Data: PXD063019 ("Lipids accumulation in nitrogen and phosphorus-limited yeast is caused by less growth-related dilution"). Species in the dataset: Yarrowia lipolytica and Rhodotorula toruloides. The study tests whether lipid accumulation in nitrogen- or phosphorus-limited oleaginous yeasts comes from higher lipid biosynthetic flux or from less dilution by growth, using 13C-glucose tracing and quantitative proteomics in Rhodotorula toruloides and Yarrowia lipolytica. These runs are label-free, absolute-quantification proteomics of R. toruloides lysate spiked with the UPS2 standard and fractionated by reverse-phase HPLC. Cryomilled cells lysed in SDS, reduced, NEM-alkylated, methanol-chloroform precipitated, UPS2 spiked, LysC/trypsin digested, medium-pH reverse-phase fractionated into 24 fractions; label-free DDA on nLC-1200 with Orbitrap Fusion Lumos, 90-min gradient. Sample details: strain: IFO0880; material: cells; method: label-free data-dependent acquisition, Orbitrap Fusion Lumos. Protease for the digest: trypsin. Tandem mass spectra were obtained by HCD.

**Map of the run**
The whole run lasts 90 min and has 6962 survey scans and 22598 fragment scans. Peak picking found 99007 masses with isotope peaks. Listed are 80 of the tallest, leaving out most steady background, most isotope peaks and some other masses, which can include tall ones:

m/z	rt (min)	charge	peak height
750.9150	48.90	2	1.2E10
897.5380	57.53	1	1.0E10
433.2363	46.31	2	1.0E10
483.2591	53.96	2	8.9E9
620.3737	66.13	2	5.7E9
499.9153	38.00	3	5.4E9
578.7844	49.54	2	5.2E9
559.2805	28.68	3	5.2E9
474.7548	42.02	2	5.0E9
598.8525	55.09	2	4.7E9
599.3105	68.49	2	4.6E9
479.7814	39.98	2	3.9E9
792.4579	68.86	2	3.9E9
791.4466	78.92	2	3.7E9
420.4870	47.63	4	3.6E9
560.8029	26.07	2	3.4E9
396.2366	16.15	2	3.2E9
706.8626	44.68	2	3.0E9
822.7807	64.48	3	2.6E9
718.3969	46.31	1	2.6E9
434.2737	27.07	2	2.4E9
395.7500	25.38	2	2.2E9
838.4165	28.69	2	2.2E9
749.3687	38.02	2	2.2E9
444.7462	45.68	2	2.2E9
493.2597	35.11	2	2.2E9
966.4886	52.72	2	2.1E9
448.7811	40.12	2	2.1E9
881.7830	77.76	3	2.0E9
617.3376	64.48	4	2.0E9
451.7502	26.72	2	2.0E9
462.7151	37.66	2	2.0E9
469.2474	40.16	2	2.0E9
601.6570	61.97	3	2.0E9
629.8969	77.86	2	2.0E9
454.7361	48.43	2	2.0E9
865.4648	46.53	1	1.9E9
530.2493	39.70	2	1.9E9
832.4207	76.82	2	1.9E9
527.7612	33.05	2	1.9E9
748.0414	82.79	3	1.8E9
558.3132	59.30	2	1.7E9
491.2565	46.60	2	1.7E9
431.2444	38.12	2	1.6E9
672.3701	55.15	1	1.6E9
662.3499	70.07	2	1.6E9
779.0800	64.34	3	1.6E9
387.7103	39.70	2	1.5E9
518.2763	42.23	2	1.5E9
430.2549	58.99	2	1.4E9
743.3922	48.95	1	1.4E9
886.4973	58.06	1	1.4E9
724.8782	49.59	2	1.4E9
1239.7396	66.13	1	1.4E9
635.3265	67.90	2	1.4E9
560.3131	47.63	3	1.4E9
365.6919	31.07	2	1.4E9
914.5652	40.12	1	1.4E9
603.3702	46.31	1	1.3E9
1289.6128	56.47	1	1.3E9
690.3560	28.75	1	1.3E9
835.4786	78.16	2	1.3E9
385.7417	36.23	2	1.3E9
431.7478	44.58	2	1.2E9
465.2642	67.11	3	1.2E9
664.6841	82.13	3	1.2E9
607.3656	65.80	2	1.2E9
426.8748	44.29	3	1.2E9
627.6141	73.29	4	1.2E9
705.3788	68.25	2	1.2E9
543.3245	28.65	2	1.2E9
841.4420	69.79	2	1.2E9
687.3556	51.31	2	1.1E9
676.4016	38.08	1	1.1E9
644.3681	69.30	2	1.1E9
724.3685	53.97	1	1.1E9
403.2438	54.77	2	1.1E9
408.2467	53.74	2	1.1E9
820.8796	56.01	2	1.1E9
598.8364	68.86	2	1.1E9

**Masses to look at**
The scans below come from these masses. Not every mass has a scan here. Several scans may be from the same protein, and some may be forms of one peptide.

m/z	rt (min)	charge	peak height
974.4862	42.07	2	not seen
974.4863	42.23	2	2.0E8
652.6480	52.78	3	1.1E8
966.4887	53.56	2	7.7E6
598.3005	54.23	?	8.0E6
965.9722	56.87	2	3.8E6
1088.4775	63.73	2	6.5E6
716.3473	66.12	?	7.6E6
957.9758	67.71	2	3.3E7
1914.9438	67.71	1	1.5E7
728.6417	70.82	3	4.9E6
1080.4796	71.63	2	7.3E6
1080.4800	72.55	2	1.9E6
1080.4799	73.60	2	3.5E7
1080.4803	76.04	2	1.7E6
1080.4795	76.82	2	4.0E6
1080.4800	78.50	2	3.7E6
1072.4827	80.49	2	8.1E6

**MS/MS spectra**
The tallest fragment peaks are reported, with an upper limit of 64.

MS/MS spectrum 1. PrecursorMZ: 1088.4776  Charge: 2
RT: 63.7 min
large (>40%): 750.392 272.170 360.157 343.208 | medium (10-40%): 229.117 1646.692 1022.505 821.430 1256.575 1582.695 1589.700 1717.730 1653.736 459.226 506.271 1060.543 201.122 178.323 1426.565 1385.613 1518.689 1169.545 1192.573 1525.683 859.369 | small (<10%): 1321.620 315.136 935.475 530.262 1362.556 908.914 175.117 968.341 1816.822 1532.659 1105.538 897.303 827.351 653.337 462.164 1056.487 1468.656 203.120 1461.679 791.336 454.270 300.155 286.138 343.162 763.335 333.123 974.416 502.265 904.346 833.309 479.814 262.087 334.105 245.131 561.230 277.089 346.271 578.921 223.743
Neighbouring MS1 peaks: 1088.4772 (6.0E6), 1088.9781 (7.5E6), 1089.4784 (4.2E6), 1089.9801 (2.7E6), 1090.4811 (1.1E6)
Assignments: y1 = 175.117; a2 = 201.122; b2 = 229.117; internal LM = 245.131; internal GGM(ox) = 262.087; y2 = 272.170; internal AGGM(ox) = 333.123; internal GM(ox)E = 334.105; y3 = 343.208; b3 = 360.157; b4 = 459.226; a5 = 502.265; y4 = 506.271; b5 = 530.262; y5 = 653.337; y6 = 750.392; b8 = 791.336; y7 = 821.430; y16++ = 859.369; y17++ = 908.914; y8 = 935.475; y18++ = 974.416; y9 = 1022.505; y10-CH4SO = 1105.538; y10 = 1169.545; y11-CH4SO = 1192.573; y11 = 1256.575; y12-CH4SO = 1321.620; b14-CH4SO = 1362.556; y12 = 1385.613; b14 = 1426.565; y13-CH4SO = 1468.656; y13 = 1532.659; y15-CH4SO = 1582.695; y15 = 1646.692; y16-CH4SO = 1653.736; y16 = 1717.730; y17 = 1816.822
Proposed sequence: DLMVAGGM(ox)ESM(ox)SNAPFYAPR, 99%

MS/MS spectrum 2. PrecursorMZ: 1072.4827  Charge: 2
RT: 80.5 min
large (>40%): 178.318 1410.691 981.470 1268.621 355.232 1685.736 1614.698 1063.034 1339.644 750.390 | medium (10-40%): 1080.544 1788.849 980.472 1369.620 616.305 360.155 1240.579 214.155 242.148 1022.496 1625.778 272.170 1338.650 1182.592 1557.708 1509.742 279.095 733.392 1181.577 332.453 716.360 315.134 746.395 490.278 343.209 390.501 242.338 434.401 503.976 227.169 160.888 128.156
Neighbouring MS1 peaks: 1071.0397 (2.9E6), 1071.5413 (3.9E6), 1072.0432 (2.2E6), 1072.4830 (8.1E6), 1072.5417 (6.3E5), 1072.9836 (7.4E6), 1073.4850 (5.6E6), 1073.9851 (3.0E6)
Relative to scan 1, the neutral mass is about 31.99 Da lighter. Recurring here: that scan's b3, y2, y3, y6 and y9. Moved by the same mass: scan 1's y15 to 1614.698, y16 to 1685.736.
Assignments: y2 = 272.170; y3 = 343.209; b3 = 360.155; y6 = 750.390; y9 = 1022.496; y11 = 1240.579; y12 = 1369.620; y14 = 1557.708; y15 = 1614.698; y16 = 1685.736
Proposed sequence: DLMVAGGMESMSNAPFYAPR, 99%

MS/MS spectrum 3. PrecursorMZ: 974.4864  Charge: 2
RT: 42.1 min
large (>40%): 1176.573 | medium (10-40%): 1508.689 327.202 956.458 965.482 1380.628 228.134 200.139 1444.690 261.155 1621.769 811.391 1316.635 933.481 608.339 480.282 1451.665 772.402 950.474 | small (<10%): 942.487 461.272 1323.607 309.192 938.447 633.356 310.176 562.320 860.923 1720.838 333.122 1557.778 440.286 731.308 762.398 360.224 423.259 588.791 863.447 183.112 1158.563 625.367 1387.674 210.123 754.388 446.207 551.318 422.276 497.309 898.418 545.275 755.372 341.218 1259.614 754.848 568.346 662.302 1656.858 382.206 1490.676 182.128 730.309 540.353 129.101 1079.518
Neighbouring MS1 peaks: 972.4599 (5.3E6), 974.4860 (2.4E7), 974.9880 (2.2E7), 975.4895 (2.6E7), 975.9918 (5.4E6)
Assignments: y1-H2O = 129.101; a2 = 200.139; b2-H2O = 210.123; b2 = 228.134; y2 = 261.155; b3-H2O = 309.192; b3-NH3 = 310.176; b3 = 327.202; internal GAGM(ox) = 333.122; internal VLGA = 341.218; y3 = 360.224; b4-H2O = 422.276; b4-NH3 = 423.259; b4 = 440.286; y4 = 461.272; b5-NH3 = 480.282; b5 = 497.309; a6 = 540.353; b6-NH3 = 551.318; y5 = 562.320; b6 = 568.346; y11++ = 588.791; b7-NH3 = 608.339; b7 = 625.367; y6 = 633.356; y12++ = 662.302; b8-H2O = 754.388; y15++ = 754.848; b8-NH3 = 755.372; y7 = 762.398; b8 = 772.402; y16++ = 811.391; y17++ = 860.923; y8 = 863.447; parent-CH4SO++ = 942.487; y9 = 950.474; parent-H2O++ = 965.482; y10 = 1079.518; y11-H2O = 1158.563; y11 = 1176.573; y12-CH4SO = 1259.614; y13-CH4SO = 1316.635; y12 = 1323.607; y13 = 1380.628; y14-CH4SO = 1387.674; y15-CH4SO = 1444.690; y14 = 1451.665; y15-H2O = 1490.676; y15 = 1508.689; y16-CH4SO = 1557.778; y16 = 1621.769; y17 = 1720.838
Proposed sequence: QVVLGAGM(ox)PESTEATTVNK, 99%

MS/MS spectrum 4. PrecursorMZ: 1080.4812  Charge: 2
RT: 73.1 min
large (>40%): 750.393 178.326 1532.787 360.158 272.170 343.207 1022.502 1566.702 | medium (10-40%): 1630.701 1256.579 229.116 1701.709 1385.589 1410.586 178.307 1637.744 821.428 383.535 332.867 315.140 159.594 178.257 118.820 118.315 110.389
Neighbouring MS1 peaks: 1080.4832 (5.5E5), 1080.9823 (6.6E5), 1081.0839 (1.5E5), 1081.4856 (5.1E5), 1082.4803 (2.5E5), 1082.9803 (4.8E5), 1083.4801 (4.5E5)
Against scan 1, this peptide measures about 15.99 Da lighter. Shared peaks include scan 1's b3, y2, y3, y6, y7, y9, y11 and y12. Shifted by that mass: that scan's b14 to 1410.586, y15 to 1630.701, y16 to 1701.709.
Assignments: b2 = 229.116; y2 = 272.170; y3 = 343.207; b3 = 360.158; y6 = 750.393; y7 = 821.428; y9 = 1022.502; y11 = 1256.579; y12 = 1385.589; b14 = 1410.586; y15-CH4SO = 1566.702; y15 = 1630.701; y16 = 1701.709
Proposed sequence: DLMVAGGMESM(ox)SNAPFYAPR, 99%

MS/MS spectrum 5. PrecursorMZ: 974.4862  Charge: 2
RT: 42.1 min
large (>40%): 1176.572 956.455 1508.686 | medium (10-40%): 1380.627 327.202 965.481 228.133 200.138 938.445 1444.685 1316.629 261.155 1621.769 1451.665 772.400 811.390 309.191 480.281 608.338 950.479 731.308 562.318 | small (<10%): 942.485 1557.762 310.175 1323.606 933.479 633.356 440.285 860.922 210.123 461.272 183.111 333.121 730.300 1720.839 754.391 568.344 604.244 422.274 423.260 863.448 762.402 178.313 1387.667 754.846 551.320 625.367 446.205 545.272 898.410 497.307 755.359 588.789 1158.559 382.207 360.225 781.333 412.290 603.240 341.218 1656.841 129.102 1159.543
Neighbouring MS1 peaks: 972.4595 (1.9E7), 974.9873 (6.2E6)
Same precursor as scan 3 and at about the same time. The peaks in common include that scan's y13, y14, y15, y15++, y16, y16++, y17 and y17++.
Assignments: y1-H2O = 129.102; a2 = 200.138; b2-H2O = 210.123; b2 = 228.133; y2 = 261.155; b3-H2O = 309.191; b3-NH3 = 310.175; b3 = 327.202; internal GAGM(ox) = 333.121; internal VLGA = 341.218; y3 = 360.225; a4 = 412.290; b4-H2O = 422.274; b4-NH3 = 423.260; b4 = 440.285; y4 = 461.272; b5-NH3 = 480.281; b5 = 497.307; b6-NH3 = 551.320; y5 = 562.318; b6 = 568.344; y11++ = 588.789; b7-NH3 = 608.338; b7 = 625.367; y6 = 633.356; b8-H2O = 754.391; y15++ = 754.846; y7 = 762.402; b8 = 772.400; y16++ = 811.390; y17++ = 860.922; y8 = 863.448; parent-CH4SO++ = 942.485; y9 = 950.479; parent-H2O++ = 965.481; y11-H2O = 1158.559; y11-NH3 = 1159.543; y11 = 1176.572; y13-CH4SO = 1316.629; y12 = 1323.606; y13 = 1380.627; y14-CH4SO = 1387.667; y15-CH4SO = 1444.685; y14 = 1451.665; y15 = 1508.686; y16-CH4SO = 1557.762; y16 = 1621.769; y17-CH4SO = 1656.841; y17 = 1720.839
Proposed sequence: QVVLGAGM(ox)PESTEATTVNK, 99%

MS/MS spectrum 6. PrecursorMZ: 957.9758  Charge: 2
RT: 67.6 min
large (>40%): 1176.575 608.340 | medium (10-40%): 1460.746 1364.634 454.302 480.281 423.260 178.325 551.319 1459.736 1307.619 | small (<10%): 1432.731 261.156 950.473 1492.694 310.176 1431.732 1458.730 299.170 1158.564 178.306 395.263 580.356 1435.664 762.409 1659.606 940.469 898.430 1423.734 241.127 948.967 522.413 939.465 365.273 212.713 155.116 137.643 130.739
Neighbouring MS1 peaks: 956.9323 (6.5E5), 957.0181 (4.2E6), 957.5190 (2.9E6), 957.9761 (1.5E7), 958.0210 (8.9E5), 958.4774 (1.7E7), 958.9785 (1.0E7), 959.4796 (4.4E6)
Against scan 5, the neutral mass is about 33.02 Da lighter. The peaks in common include scan 5's y2, y9 and y11.
Assignments: y2 = 261.156; internal LGAG = 299.170; b3 = 310.176; a4 = 395.263; b4 = 423.260; b5 = 480.281; b6 = 551.319; b7 = 608.340; parent-H2O++ = 948.967; y9 = 950.473; y11-H2O = 1158.564; y11 = 1176.575; y12 = 1307.619; y13 = 1364.634; y14 = 1435.664; y15 = 1492.694
Proposed sequence: (pyro)-QVVLGAGMPESTEATTVNK, 99%

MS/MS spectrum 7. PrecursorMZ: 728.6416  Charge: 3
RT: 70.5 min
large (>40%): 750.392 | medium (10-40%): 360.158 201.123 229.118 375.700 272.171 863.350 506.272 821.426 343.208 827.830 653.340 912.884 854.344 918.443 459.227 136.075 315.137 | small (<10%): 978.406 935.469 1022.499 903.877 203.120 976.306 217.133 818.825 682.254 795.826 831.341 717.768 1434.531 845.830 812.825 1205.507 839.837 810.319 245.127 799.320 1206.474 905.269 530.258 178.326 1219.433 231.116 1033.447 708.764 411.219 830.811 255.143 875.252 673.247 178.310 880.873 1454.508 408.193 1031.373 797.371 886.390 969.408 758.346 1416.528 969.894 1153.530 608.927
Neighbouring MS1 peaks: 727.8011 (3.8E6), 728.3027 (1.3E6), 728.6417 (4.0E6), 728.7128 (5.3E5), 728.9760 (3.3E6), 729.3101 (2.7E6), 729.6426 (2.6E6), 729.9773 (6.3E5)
Relative to scan 1, this peptide measures about 7.96 Da heavier. Recurring here: that scan's y2, y3, y4, y5, y6, y7, y8 and y9. Shifted by that mass, divided by the ion's charge: scan 1's b14 to 1434.531, y16++ to 863.350, y17++ to 912.884, y18++ to 978.406.
Assignments: imm(Y) = 136.075; a2 = 201.123; internal MV-CO = 203.120; b2 = 229.118; internal MV = 231.116; y4-NH3++ = 245.127; y2-NH3 = 255.143; y2 = 272.171; y3 = 343.208; b3 = 360.158; y6++ = 375.700; internal PFY = 408.193; y7++ = 411.219; b4 = 459.227; y4 = 506.272; b5 = 530.258; y17+++ = 608.927; y5 = 653.340; y6 = 750.392; y14++ = 799.320; y15-H2O++ = 818.825; y7 = 821.426; y15++ = 827.830; y16-H2O++ = 854.344; y16++ = 863.350; y17-H2O++ = 903.877; y17++ = 912.884; y8-NH3 = 918.443; y8 = 935.469; y18-NH3++ = 969.894; y18++ = 978.406; y9 = 1022.499; b10 = 1031.373; b14 = 1434.531
Proposed sequence: DLMVAGGM(ox)ESMSNAPFYAPR and an aluminium ion in place of three protons (+23.958 Da), position not fixed by the fragments, 90%

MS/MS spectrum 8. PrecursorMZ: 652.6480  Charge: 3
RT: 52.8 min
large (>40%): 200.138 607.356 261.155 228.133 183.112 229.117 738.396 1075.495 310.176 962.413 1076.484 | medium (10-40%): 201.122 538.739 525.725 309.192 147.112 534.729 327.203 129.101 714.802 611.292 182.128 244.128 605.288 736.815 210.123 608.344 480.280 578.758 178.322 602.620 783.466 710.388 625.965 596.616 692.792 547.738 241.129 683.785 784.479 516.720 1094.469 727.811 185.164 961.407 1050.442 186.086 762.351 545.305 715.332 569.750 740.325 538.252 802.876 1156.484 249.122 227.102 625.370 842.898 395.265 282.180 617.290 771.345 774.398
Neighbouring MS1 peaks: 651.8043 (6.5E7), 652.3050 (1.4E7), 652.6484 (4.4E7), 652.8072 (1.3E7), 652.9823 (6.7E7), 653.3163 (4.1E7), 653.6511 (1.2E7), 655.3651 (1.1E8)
Assignments: y1-H2O = 129.101; y1 = 147.112; internal GAG = 186.086; a2 = 200.138; b2-H2O = 210.123; b2 = 228.133; y2-NH3 = 244.128; y2 = 261.155; b3-H2O = 309.192; b3-NH3 = 310.176; b3 = 327.203; b5-NH3 = 480.280; b7-H2O = 607.356; b7-NH3 = 608.344; b7 = 625.370; b8-H2O = 738.396; b11-H2O = 1075.495; b11-NH3 = 1076.484
Proposed sequence: QVVLGAGMPESTEATTVNK and an aluminium ion in place of three protons (+23.958 Da), position not fixed by the fragments, 40%

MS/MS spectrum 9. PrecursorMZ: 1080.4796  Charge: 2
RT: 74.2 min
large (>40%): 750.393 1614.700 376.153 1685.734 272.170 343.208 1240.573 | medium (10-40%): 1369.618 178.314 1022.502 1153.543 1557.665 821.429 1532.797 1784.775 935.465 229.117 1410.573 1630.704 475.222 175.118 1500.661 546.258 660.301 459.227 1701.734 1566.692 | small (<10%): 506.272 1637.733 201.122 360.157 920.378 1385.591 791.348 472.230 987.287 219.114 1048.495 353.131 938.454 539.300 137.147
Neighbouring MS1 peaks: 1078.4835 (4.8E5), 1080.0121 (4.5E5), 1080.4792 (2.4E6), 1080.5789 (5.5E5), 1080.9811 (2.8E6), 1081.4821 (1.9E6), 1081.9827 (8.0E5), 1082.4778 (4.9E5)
Same precursor as scan 4. A modification may sit on another residue here, which would move the fragments between the two sites. Recurring here: scan 4's b2, b14, y2, y3, y6, y7 and y9.
Assignments: y1 = 175.118; a2 = 201.122; b2 = 229.117; y2 = 272.170; y3 = 343.208; b3 = 376.153; b4 = 475.222; y4 = 506.272; b5 = 546.258; b7 = 660.301; y6 = 750.393; b8 = 791.348; y7 = 821.429; b9 = 920.378; y8 = 935.465; y9 = 1022.502; y10 = 1153.543; y11 = 1240.573; y12 = 1369.618; b14 = 1410.573; y13 = 1500.661; y14 = 1557.665; y15 = 1614.700; y16 = 1685.734
Proposed sequence: DLM(ox)VAGGMESMSNAPFYAPR, 99%

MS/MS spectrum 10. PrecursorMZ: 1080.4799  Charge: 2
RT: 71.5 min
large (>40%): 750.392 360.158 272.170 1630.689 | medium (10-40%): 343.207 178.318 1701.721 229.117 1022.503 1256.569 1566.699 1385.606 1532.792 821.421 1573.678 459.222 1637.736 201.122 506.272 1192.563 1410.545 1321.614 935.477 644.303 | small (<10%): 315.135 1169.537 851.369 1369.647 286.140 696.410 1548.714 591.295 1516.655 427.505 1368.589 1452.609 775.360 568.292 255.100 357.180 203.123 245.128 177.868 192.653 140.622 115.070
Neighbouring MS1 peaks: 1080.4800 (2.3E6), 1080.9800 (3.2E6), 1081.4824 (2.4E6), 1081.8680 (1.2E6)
The same precursor as scan 9, but 3 min earlier. A modification may sit on another residue here, which would move the fragments between the two sites. Shared peaks include that scan's b14, y2, y3, y4, y6, y7, y8 and y9.
Assignments: a2 = 201.122; b2 = 229.117; internal PF = 245.128; y2 = 272.170; y3 = 343.207; b3 = 360.158; b4 = 459.222; y4 = 506.272; b7 = 644.303; y6 = 750.392; y7 = 821.421; y16++ = 851.369; y8 = 935.477; y9 = 1022.503; y10 = 1169.537; y11-CH4SO = 1192.563; y11 = 1256.569; y12-CH4SO = 1321.614; y12-NH3 = 1368.589; y12 = 1385.606; b14 = 1410.545; y13 = 1516.655; y15-CH4SO = 1566.699; y14 = 1573.678; y15 = 1630.689; y16-CH4SO = 1637.736; y16 = 1701.721
Proposed sequence: DLMVAGGMESM(ox)SNAPFYAPR, 99%

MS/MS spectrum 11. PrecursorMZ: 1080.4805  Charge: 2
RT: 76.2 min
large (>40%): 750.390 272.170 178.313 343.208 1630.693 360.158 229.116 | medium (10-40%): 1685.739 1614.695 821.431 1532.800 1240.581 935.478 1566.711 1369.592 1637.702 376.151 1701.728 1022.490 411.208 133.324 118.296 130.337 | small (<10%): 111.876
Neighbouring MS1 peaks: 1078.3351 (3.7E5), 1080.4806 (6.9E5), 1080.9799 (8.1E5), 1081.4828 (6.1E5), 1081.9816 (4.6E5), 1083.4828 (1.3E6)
Same precursor as scan 10, but 5 min later. A modification may sit on another residue here, which would move the fragments between the two sites. Shared peaks include scan 10's b3, y2, y3, y6, y7, y8, y15 and y16.
Assignments: b2 = 229.116; y2 = 272.170; y3 = 343.208; b3 = 360.158; y6 = 750.390; y7 = 821.431; y8 = 935.478; y11 = 1240.581; y15 = 1630.693; y16 = 1701.728
Proposed sequence: DLMVAGGM(ox)ESMSNAPFYAPR, 80% / DLM(ox)VAGGMESMSNAPFYAPR, 20%
The site of the modification is ambiguous.

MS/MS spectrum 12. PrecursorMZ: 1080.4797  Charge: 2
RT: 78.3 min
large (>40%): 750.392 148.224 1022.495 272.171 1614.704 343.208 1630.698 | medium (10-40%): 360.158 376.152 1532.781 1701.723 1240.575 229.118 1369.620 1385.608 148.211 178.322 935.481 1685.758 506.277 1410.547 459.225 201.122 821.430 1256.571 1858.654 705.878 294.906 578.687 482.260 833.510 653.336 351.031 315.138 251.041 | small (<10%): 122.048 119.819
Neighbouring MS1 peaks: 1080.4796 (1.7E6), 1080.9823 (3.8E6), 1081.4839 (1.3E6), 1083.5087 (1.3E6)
Same precursor as scan 9, but 4 min later. A modification may sit on another residue here, which would move the fragments between the two sites. Shared peaks include that scan's y3, y4, y6, y7, y8, y9, y11 and y12.
Assignments: a2 = 201.122; b2 = 229.118; y2 = 272.171; y3 = 343.208; b3 = 360.158; b4 = 459.225; y4 = 506.277; y5 = 653.336; y6 = 750.392; y7 = 821.430; y8 = 935.481; y9 = 1022.495; y11 = 1240.575; y12 = 1369.620; b14 = 1410.547; y15 = 1630.698; y16 = 1701.723
Proposed sequence: DLMVAGGM(ox)ESMSNAPFYAPR, 55% / DLMVAGGMESM(ox)SNAPFYAPR, 40%
The site of the modification is ambiguous.

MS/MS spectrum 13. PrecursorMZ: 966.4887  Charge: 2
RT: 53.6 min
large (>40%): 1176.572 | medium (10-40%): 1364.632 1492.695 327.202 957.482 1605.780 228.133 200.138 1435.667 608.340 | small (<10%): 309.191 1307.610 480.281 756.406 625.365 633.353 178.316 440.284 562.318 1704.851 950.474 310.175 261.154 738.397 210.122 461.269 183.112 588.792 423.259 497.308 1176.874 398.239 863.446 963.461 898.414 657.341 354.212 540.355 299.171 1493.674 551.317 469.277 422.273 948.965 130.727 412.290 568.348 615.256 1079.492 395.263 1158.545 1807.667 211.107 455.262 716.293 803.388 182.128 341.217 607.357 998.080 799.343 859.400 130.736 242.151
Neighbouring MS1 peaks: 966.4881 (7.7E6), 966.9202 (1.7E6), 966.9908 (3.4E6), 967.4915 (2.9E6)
Compared with scan 5, the neutral mass is about 16.00 Da lighter. Shared peaks include that scan's y2, y4, y5, y6, y8, y9, y11 and y11++. Shifted by that mass: that scan's b8 to 756.406, y12 to 1307.610, y13 to 1364.632, y14 to 1435.667, y15 to 1492.695.
Assignments: a2 = 200.138; b2-H2O = 210.122; b2-NH3 = 211.107; b2 = 228.133; internal LGA = 242.151; y2 = 261.154; internal LGAG = 299.171; b3-H2O = 309.191; b3-NH3 = 310.175; b3 = 327.202; internal VLGA = 341.217; a4 = 412.290; b4-H2O = 422.273; b4-NH3 = 423.259; b4 = 440.284; y4 = 461.269; b5-NH3 = 480.281; b5 = 497.308; b6-NH3 = 551.317; y5 = 562.318; b6 = 568.348; y11++ = 588.792; b7-H2O = 607.357; b7-NH3 = 608.340; internal PESTEA = 615.256; b7 = 625.365; y6 = 633.353; b8-H2O = 738.397; b8 = 756.406; y16++ = 803.388; y8 = 863.446; y9 = 950.474; parent-H2O++ = 957.482; y11-H2O = 1158.545; y11 = 1176.572; y12 = 1307.610; y13 = 1364.632; y14 = 1435.667; y15 = 1492.695; y16 = 1605.780; y17 = 1704.851
Proposed sequence: QVVLGAGMPESTEATTVNK, 99%

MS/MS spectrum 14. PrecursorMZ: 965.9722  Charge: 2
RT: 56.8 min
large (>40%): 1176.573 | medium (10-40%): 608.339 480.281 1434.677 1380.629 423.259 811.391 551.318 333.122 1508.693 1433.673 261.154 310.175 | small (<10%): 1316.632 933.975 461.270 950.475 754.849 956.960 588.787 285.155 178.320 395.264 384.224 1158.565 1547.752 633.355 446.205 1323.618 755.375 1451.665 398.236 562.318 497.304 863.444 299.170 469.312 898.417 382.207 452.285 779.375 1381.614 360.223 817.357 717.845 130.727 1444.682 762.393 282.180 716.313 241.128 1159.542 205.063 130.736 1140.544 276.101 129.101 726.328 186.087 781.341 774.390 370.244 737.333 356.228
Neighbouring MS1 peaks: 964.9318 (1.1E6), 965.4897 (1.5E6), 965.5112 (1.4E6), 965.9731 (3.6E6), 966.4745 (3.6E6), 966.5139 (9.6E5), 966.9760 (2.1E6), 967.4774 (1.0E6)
Against scan 6, this peptide measures about 15.99 Da heavier. The peaks in common include that scan's b3, b4, b5, b6, b7, y2, y9 and y11. Moved by the same mass: that scan's y12 to 1323.618, y13 to 1380.629, y14 to 1451.665, y15 to 1508.693.
Assignments: y1-H2O = 129.101; internal GAG = 186.087; internal GM(ox) = 205.063; y2 = 261.154; internal AGM(ox) = 276.101; a3 = 282.180; internal LGAG = 299.170; b3 = 310.175; internal GAGM(ox) = 333.122; y3 = 360.223; a4 = 395.264; b4 = 423.259; a5 = 452.285; y4 = 461.270; b5 = 480.281; b6 = 551.318; y5 = 562.318; y11++ = 588.787; b7 = 608.339; y6 = 633.355; y15++ = 754.849; b8 = 755.375; y7 = 762.393; y16++ = 811.391; y8 = 863.444; parent-CH4SO++ = 933.975; y9 = 950.475; parent-H2O++ = 956.960; y11-H2O = 1158.565; y11-NH3 = 1159.542; y11 = 1176.573; y13-CH4SO = 1316.632; y12 = 1323.618; y13 = 1380.629; y15-CH4SO = 1444.682; y14 = 1451.665; y15 = 1508.693
Proposed sequence: (pyro)-QVVLGAGM(ox)PESTEATTVNK, 99%

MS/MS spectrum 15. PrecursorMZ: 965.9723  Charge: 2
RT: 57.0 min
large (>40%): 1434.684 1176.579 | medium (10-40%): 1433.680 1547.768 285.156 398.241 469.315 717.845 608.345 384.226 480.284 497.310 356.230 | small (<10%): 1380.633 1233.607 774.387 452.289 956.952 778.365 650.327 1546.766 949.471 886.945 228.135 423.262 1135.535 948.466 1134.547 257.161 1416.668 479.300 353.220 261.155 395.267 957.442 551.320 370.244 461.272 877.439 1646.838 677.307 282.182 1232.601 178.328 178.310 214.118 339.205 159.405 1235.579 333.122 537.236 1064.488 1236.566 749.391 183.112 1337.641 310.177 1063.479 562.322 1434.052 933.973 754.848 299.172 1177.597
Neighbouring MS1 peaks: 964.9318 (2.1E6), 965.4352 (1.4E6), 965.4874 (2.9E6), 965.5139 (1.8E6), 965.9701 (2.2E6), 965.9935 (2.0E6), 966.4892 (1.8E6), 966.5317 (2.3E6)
Same precursor as scan 14 and at about the same time. The peaks in common include scan 14's b6, b7, y2, y4, y5, y11, y13 and y15++.
Assignments: a2 = 183.112; y2 = 261.155; a3 = 282.182; internal LGAG = 299.172; b3 = 310.177; internal GAGM(ox) = 333.122; a4 = 395.267; b4 = 423.262; a5 = 452.289; y4 = 461.272; b5 = 480.284; b6 = 551.320; y5 = 562.322; b7 = 608.345; y15++ = 754.848; parent-CH4SO++ = 933.973; y11 = 1176.579; y13 = 1380.633; y14-H2O = 1433.680
Proposed sequence: (pyro)-QVVLGAGM(ox)PESTEATTVNK, 99%

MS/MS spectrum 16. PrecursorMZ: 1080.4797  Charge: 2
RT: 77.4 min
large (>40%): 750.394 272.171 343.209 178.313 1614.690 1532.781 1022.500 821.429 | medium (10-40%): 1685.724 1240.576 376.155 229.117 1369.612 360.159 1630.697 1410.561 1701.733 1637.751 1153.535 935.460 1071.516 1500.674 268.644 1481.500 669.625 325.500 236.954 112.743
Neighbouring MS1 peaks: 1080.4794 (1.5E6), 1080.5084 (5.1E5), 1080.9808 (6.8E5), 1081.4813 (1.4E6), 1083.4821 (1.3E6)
The same precursor as scan 9, but 3 min later. The peaks in common include scan 9's y8, y9, y10, y11, y12, y13, y15 and y16.
Assignments: b2 = 229.117; y2 = 272.171; y3 = 343.209; b3 = 376.155; y6 = 750.394; y7 = 821.429; y8 = 935.460; y9 = 1022.500; y10 = 1153.535; y11 = 1240.576; y12 = 1369.612; b14 = 1410.561; y13 = 1500.674; y15 = 1614.690; y16 = 1685.724
Proposed sequence: DLM(ox)VAGGMESMSNAPFYAPR, 70% / DLMVAGGM(ox)ESMSNAPFYAPR, 25%
The site of the modification is ambiguous.

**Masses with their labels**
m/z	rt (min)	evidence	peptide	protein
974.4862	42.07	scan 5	QVVLGAGM(ox)PESTEATTVNK	acetyl-CoA C-acetyltransferase (A0A2T0AI07)
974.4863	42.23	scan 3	QVVLGAGM(ox)PESTEATTVNK	acetyl-CoA C-acetyltransferase (A0A2T0AI07)
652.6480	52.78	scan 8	QVVLGAGMPESTEATTVNK with an aluminium ion in place of three protons (+23.958 Da); the site is not settled (only a guess)	acetyl-CoA C-acetyltransferase (A0A2T0AI07), if the peptide is right
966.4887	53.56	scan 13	QVVLGAGMPESTEATTVNK	acetyl-CoA C-acetyltransferase (A0A2T0AI07)
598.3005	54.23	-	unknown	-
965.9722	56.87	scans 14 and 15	(pyro)-QVVLGAGM(ox)PESTEATTVNK	acetyl-CoA C-acetyltransferase (A0A2T0AI07)
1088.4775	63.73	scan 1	DLMVAGGM(ox)ESM(ox)SNAPFYAPR	acetyl-CoA C-acetyltransferase (A0A2T0AI07)
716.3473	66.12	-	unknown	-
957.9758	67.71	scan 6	(pyro)-QVVLGAGMPESTEATTVNK	acetyl-CoA C-acetyltransferase (A0A2T0AI07)
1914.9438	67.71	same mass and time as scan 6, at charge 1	(pyro)-QVVLGAGMPESTEATTVNK	acetyl-CoA C-acetyltransferase (A0A2T0AI07)
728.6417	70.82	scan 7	DLMVAGGM(ox)ESMSNAPFYAPR and an aluminium ion in place of three protons (+23.958 Da), position not fixed by the fragments	acetyl-CoA C-acetyltransferase (A0A2T0AI07)
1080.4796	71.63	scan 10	DLMVAGGMESM(ox)SNAPFYAPR	acetyl-CoA C-acetyltransferase (A0A2T0AI07)
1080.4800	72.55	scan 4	DLMVAGGMESM(ox)SNAPFYAPR	acetyl-CoA C-acetyltransferase (A0A2T0AI07)
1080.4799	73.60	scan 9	DLM(ox)VAGGMESMSNAPFYAPR	acetyl-CoA C-acetyltransferase (A0A2T0AI07)
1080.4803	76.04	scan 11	DLMVAGGM(ox)ESMSNAPFYAPR (site uncertain)	acetyl-CoA C-acetyltransferase (A0A2T0AI07)
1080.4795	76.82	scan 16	DLM(ox)VAGGMESMSNAPFYAPR (site uncertain)	acetyl-CoA C-acetyltransferase (A0A2T0AI07)
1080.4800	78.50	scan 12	DLMVAGGM(ox)ESMSNAPFYAPR (site uncertain)	acetyl-CoA C-acetyltransferase (A0A2T0AI07)
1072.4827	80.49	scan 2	DLMVAGGMESMSNAPFYAPR	acetyl-CoA C-acetyltransferase (A0A2T0AI07)

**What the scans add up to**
- Scans 1, 2, 3, 4, 5, 6, 7, 9, 10, 11, 12, 13, 14, 15 and 16: 2 peptides of acetyl-CoA C-acetyltransferase (AAT19DRAFT_8678, A0A2T0AI07). These scans cover residues 135-153 and 175-194 of its 454 residues. Scan 8 may belong here too.